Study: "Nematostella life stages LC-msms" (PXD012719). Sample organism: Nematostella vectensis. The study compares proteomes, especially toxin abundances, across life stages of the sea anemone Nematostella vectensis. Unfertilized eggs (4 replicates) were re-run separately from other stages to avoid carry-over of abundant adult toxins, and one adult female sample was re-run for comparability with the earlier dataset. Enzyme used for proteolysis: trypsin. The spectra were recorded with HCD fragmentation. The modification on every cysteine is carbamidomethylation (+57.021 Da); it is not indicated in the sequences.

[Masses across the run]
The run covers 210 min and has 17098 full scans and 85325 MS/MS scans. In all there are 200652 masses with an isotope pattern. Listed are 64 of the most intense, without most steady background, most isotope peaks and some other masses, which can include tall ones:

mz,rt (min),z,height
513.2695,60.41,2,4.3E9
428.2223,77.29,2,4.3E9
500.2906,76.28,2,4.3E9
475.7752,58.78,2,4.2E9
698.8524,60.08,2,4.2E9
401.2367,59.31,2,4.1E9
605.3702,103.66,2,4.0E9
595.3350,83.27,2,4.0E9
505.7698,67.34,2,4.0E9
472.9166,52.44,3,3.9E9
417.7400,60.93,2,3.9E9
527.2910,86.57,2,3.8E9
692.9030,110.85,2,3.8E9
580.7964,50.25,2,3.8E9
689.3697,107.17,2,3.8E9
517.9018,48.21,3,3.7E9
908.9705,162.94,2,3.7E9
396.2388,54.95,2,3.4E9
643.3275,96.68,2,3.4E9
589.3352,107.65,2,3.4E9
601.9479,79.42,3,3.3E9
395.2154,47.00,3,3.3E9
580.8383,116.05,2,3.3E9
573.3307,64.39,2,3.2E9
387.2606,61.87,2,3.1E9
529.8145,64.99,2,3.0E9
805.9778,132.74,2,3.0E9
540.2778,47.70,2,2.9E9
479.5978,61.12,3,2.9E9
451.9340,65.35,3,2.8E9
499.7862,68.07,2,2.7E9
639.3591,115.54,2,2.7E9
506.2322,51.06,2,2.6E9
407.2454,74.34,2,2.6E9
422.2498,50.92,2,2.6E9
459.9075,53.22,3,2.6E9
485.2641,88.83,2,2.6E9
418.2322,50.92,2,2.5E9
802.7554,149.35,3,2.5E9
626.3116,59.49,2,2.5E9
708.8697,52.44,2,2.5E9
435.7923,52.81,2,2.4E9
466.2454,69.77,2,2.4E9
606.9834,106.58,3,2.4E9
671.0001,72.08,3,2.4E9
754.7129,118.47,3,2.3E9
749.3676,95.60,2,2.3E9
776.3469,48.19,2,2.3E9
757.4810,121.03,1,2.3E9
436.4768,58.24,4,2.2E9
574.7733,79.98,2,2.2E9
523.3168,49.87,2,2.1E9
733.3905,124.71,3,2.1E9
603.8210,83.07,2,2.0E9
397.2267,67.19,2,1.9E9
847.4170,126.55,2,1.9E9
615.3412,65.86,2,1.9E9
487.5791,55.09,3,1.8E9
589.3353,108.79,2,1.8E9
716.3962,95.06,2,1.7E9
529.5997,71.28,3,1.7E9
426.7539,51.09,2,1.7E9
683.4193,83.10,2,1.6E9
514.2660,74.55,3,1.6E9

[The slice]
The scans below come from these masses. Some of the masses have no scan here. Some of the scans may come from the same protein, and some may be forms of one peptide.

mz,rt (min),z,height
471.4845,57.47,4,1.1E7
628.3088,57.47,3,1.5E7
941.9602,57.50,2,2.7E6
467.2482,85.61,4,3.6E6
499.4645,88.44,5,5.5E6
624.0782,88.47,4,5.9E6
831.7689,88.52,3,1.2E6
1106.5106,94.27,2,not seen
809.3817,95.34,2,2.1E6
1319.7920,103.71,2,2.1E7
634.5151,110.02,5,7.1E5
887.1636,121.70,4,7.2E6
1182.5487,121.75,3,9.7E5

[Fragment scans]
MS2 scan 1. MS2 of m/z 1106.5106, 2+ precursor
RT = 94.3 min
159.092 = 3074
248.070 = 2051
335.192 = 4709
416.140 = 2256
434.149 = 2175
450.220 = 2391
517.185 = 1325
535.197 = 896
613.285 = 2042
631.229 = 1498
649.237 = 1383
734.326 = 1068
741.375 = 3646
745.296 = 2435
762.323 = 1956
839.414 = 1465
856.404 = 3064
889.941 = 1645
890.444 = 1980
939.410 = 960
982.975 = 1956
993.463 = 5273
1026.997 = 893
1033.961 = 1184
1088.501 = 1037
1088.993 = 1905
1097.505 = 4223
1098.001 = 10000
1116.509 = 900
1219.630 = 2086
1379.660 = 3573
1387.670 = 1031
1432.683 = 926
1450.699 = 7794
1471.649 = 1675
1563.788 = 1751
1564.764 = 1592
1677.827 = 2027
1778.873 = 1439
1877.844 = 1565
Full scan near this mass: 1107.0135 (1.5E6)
Possible identities:
- CSWTNIACLLHDKYDSTK | 99%
From: Peptidase A1 domain-containing protein (NEMVEDRAFT_v1g81470, A7RH56)
What each peak is: {"precursor-NH3^2+": 1098.001, "y_12": 1450.699, "y_8": 993.463, "y_3": 335.192, "precursor-H2O^2+": 1097.505, "y_6": 741.375, "y_11": 1379.660, "W immonium": 159.092, "y_7": 856.404, "b_6-NH3": 745.296, "y_4": 450.220, "b_3-H2O": 416.140, "b_3": 434.149, "y_10": 1219.630, "b_2": 248.070, "y_5": 613.285, "y_14": 1677.827, "y_15^2+ isotope": 890.444, "b_6": 762.323, "y_16^2+": 982.975, "y_13": 1563.788, "b_12": 1471.649, "y_15^2+": 889.941, "b_15": 1877.844, "b_5-H2O": 631.229, "y_14^2+": 839.414, "y_15": 1778.873, "b_5": 649.237, "b_4-H2O": 517.185, "a_6": 734.326, "y_12-H2O": 1432.683, "b_4": 535.197}

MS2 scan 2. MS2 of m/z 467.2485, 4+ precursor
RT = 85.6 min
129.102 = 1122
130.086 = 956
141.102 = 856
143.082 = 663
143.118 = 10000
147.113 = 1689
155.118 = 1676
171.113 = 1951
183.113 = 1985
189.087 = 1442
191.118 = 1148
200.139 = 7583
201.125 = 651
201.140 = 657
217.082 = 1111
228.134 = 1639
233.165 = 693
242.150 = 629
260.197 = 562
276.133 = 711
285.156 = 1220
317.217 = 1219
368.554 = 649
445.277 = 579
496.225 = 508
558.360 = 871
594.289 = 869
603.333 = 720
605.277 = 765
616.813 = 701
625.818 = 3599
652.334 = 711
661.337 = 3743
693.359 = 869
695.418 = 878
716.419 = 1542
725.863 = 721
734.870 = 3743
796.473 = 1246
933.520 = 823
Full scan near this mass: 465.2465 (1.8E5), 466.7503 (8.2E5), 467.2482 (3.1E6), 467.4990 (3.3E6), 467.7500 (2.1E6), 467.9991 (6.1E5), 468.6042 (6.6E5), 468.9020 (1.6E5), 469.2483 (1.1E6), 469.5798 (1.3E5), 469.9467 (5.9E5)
Possible identities:
- GINIFAGMEHTHLQGIK | 99%
From: DOMON domain-containing protein (NEMVEDRAFT_v1g93717, A7RU62)
What each peak is: {"a_2": 143.118, "internal-IN-CO": 200.139, "y_12^2+": 661.337, "y_13^2+": 734.870, "y_11^2+": 625.818, "b_2": 171.113, "y_1": 147.113, "internal-IN": 228.134, "y_7": 796.473, "b_3": 285.156, "y_3": 317.217, "y_1-H2O": 129.102, "y_1-NH3": 130.086, "y_6": 695.418, "y_5": 558.360, "y_8": 933.520, "y_13-H2O^2+": 725.863, "internal-FAG": 276.133, "y_12-H2O^2+": 652.334, "y_11-H2O^2+": 616.813, "internal-LQ": 242.150, "y_4": 445.277, "y_2": 260.197}

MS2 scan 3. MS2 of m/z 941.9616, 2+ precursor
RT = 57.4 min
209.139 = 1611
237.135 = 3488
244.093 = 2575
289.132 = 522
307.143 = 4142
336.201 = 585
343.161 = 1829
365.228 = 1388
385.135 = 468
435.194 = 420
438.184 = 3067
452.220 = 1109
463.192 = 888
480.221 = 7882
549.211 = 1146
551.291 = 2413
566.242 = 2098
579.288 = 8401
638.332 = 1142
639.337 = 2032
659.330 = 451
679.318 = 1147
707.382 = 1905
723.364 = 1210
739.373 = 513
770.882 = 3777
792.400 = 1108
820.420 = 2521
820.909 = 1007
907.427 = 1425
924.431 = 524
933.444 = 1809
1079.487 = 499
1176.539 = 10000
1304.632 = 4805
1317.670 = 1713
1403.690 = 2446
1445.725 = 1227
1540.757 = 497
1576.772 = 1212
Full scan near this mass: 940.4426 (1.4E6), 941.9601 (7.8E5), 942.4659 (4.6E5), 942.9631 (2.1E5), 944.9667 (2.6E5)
Possible identities:
- NEVHVKPGDDIIQMCK | 99%
From: DOMON domain-containing protein (NEMVEDRAFT_v1g93717, A7RU62)
What each peak is: {"y_10": 1176.539, "b_5": 579.288, "b_4": 480.221, "y_11": 1304.632, "y_2": 307.143, "y_13^2+": 770.882, "internal-VH": 237.135, "y_3": 438.184, "b_2": 244.093, "y_14^2+": 820.420, "y_12": 1403.690, "a_5": 551.291, "y_4": 566.242, "b_6": 707.382, "b_3": 343.161, "precursor-NH3^2+": 933.444, "b_12": 1317.670, "internal-VH-CO": 209.139, "y_7": 907.427, "internal-HVK": 365.228, "b_13": 1445.725, "b_14": 1576.772, "b_13^2+": 723.364, "y_5": 679.318, "y_4-NH3": 549.211, "y_6": 792.400, "b_4-NH3": 463.192, "internal-VHV": 336.201, "y_2-H2O": 289.132, "y_9": 1079.487, "y_13": 1540.757, "internal-PGDD": 385.135}

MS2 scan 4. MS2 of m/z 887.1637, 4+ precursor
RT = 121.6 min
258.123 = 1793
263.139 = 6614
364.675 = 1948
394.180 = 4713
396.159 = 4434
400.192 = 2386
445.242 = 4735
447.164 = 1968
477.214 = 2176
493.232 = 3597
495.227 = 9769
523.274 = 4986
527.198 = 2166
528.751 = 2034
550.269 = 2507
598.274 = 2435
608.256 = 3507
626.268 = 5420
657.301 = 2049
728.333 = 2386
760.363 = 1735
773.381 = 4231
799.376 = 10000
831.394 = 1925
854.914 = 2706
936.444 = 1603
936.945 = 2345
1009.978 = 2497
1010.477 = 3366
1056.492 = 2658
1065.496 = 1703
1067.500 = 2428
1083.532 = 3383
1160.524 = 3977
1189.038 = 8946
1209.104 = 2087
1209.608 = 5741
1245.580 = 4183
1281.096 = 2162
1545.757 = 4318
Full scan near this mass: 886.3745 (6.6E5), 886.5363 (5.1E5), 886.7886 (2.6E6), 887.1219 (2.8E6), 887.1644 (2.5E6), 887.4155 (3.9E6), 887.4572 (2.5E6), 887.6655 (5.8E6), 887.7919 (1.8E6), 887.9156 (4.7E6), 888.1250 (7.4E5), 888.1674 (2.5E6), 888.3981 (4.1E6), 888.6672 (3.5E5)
Possible identities:
- CSGAAPIAAWAIGGEDFYYPEHVGLAFGDGHGPR | 90%
From: DOMON domain-containing protein (NEMVEDRAFT_v1g93717, A7RU62)
What each peak is: {"b_9": 799.376, "y_22^2+": 1189.038, "y_5": 523.274, "y_15": 1545.757, "y_15^2+": 773.381, "y_23^2+": 1245.580, "y_21^2+": 1160.524, "y_11": 1083.532, "y_18^2+ isotope": 1010.477, "y_16^2+": 854.914, "b_11": 1056.492, "y_18^2+": 1009.978, "y_19^2+": 1067.500, "b_8": 728.333, "y_17^2+ isotope": 936.945, "y_24^2+": 1281.096, "b_7": 657.301, "b_5": 447.164, "internal-AW": 258.123, "y_17^2+": 936.444}

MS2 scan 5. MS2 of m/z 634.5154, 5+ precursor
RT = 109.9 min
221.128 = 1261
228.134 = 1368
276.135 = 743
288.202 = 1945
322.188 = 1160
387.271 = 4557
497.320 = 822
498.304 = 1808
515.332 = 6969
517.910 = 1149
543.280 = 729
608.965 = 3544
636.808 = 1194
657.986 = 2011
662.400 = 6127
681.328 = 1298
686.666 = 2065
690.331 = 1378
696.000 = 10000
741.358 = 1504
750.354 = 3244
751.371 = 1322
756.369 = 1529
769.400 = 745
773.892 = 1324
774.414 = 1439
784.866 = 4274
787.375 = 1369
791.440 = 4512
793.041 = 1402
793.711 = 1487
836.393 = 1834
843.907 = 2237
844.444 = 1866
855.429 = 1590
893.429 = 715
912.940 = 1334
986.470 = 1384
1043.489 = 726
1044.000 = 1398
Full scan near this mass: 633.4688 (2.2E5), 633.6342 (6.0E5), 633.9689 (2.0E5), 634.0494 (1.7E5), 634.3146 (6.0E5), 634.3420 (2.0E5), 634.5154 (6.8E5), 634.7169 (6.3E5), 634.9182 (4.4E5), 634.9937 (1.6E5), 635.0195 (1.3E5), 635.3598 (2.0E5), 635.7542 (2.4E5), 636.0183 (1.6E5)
Possible identities:
- DGKELPEIIREEHYDFNYQEFQVLR isolated at M+1 | 95%
From: DOMON domain-containing protein (NEMVEDRAFT_v1g93717, A7RU62)
What each peak is: {"b_17^3+": 696.000, "y_4": 515.332, "y_5": 662.400, "y_3": 387.271, "y_6": 791.440, "b_15^3+": 608.965, "b_18^3+": 750.354, "b_16^3+": 657.986, "y_2": 288.202, "y_4-NH3": 498.304, "b_14^2+": 855.429, "y_6-NH3": 774.414, "b_19^3+": 793.041, "b_16^2+": 986.470, "internal-QV": 228.134, "b_15^2+": 912.940, "b_13^2+": 773.892, "y_4-H2O": 497.320, "internal-FQ": 276.135, "b_5": 543.280, "b_17^2+": 1043.489}

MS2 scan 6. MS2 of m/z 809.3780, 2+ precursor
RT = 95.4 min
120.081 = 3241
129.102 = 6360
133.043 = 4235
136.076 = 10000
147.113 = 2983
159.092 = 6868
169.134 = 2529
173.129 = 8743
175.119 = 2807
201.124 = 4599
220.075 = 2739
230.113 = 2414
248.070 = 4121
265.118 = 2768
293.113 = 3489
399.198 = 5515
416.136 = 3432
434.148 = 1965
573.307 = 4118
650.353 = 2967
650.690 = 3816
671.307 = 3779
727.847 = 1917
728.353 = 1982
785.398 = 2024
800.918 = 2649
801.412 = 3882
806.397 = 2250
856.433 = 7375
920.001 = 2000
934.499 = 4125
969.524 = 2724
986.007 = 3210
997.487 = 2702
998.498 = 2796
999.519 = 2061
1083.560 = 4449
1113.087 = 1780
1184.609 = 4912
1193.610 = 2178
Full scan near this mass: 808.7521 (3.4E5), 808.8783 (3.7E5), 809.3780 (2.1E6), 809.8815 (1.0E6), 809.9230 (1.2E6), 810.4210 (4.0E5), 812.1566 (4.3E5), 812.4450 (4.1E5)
Relative to scan 1, this peptide measures about 594.27 Da lighter. Shared peaks include scan 1's b_2 and b_3. Shifted by that mass: scan 1's y_6 to 147.113 (y_1 here), y_8 to 399.198 (y_3 here), y_11 to 785.398 (y_6 here), y_12 to 856.433 (y_7 here), y_13 to 969.524 (y_8 here).
Possible identities:
- CSWTNIACLLHDK | 99%
From: Peptidase A1 domain-containing protein (NEMVEDRAFT_v1g81470, A7RH56)
What each peak is: {"y_7": 856.433, "W immonium": 159.092, "y_1-H2O": 129.102, "y_3": 399.198, "y_10": 1184.609, "y_9": 1083.560, "a_1": 133.043, "b_2": 248.070, "b_3-H2O": 416.136, "y_1": 147.113, "a_2": 220.075, "y_8": 969.524, "y_6": 785.398, "b_3": 434.148}

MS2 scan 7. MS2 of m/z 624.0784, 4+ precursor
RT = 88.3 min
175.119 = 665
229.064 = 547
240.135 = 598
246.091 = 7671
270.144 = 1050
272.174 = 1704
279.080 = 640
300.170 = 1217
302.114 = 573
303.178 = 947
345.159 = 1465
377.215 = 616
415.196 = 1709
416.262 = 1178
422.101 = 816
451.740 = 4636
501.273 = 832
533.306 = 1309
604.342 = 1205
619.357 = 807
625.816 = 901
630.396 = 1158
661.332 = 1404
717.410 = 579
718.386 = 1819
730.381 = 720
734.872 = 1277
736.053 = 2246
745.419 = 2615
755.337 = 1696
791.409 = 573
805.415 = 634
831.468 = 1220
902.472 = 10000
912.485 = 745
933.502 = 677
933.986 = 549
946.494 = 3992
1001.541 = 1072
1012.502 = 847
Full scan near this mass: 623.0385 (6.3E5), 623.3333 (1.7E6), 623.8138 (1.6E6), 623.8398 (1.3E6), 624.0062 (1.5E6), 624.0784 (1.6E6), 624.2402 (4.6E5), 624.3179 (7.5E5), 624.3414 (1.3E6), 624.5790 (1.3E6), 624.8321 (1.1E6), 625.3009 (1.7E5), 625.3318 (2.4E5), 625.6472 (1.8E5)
Compared with scan 2, this peptide measures about 627.32 Da heavier. The peaks in common include that scan's y_11^2+, y_12^2+ and y_13^2+. Shifted by that mass: that scan's b_3 to 912.485 (b_9 here).
Possible identities:
- SSLPDKGINIFAGMEHTHLQGIK | 90%
From: DOMON domain-containing protein (NEMVEDRAFT_v1g93717, A7RU62)
What each peak is: {"y_20^3+": 736.053, "y_12^2+": 661.332, "y_13^2+": 734.872, "b_3-H2O": 270.144, "y_11^2+": 625.816, "b_9": 912.485, "y_17^2+": 933.502, "y_14^2+": 791.409}

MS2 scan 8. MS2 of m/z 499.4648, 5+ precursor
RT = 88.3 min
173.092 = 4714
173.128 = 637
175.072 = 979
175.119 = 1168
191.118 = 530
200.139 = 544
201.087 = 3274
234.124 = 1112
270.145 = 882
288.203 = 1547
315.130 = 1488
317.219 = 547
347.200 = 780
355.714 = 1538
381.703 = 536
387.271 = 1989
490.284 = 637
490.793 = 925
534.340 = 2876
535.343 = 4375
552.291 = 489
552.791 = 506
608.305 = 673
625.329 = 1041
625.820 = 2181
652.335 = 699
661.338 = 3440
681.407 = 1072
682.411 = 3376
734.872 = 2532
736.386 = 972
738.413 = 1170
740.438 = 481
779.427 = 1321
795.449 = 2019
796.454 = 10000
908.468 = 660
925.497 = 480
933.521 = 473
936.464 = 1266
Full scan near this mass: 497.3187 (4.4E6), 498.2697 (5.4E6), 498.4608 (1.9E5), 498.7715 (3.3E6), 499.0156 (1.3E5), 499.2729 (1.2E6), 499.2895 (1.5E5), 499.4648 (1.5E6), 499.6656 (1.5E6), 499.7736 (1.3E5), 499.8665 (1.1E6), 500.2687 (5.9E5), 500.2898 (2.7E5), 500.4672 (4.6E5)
The same neutral mass as scan 7, at another charge and at about the same time. The peaks in common include scan 7's y_11^2+, y_12^2+ and y_13^2+.
Possible identities:
- SSLPDKGINIFAGMEHTHLQGIK | 90%
From: DOMON domain-containing protein (NEMVEDRAFT_v1g93717, A7RU62)
What each peak is: {"y_12^2+": 661.338, "y_13^2+": 734.872, "y_11^2+": 625.820, "internal-PDKGIN": 625.329, "b_2": 175.072, "b_3-H2O": 270.145, "y_12-H2O^2+": 652.335, "y_3": 317.219, "y_8": 933.521}

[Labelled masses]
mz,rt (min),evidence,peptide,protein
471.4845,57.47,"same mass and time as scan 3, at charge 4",NEVHVKPGDDIIQMCK,DOMON domain-containing protein (A7RU62)
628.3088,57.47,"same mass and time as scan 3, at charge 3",NEVHVKPGDDIIQMCK,DOMON domain-containing protein (A7RU62)
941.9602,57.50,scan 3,NEVHVKPGDDIIQMCK,DOMON domain-containing protein (A7RU62)
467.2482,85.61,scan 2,GINIFAGMEHTHLQGIK,DOMON domain-containing protein (A7RU62)
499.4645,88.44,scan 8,SSLPDKGINIFAGMEHTHLQGIK,DOMON domain-containing protein (A7RU62)
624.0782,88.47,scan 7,SSLPDKGINIFAGMEHTHLQGIK,DOMON domain-containing protein (A7RU62)
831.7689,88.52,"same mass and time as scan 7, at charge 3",SSLPDKGINIFAGMEHTHLQGIK,DOMON domain-containing protein (A7RU62)
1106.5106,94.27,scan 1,CSWTNIACLLHDKYDSTK,Peptidase A1 domain-containing protein (A7RH56)
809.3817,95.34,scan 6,CSWTNIACLLHDK,Peptidase A1 domain-containing protein (A7RH56)
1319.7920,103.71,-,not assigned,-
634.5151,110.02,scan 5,DGKELPEIIREEHYDFNYQEFQVLR isolated at M+1,DOMON domain-containing protein (A7RU62)
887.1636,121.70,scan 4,CSGAAPIAAWAIGGEDFYYPEHVGLAFGDGHGPR,DOMON domain-containing protein (A7RU62)
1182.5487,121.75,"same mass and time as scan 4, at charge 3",CSGAAPIAAWAIGGEDFYYPEHVGLAFGDGHGPR,DOMON domain-containing protein (A7RU62)

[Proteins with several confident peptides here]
- Scans 1 and 6: 2 peptides of Peptidase A1 domain-containing protein (NEMVEDRAFT_v1g81470, A7RH56). These scans cover residues 82-99 of its 370 residues.
- Scans 2, 3, 4, 5, 7 and 8: 5 peptides of DOMON domain-containing protein (NEMVEDRAFT_v1g93717, A7RU62). These scans cover residues 245-278, 350-372 and 380-420 of its 456 residues.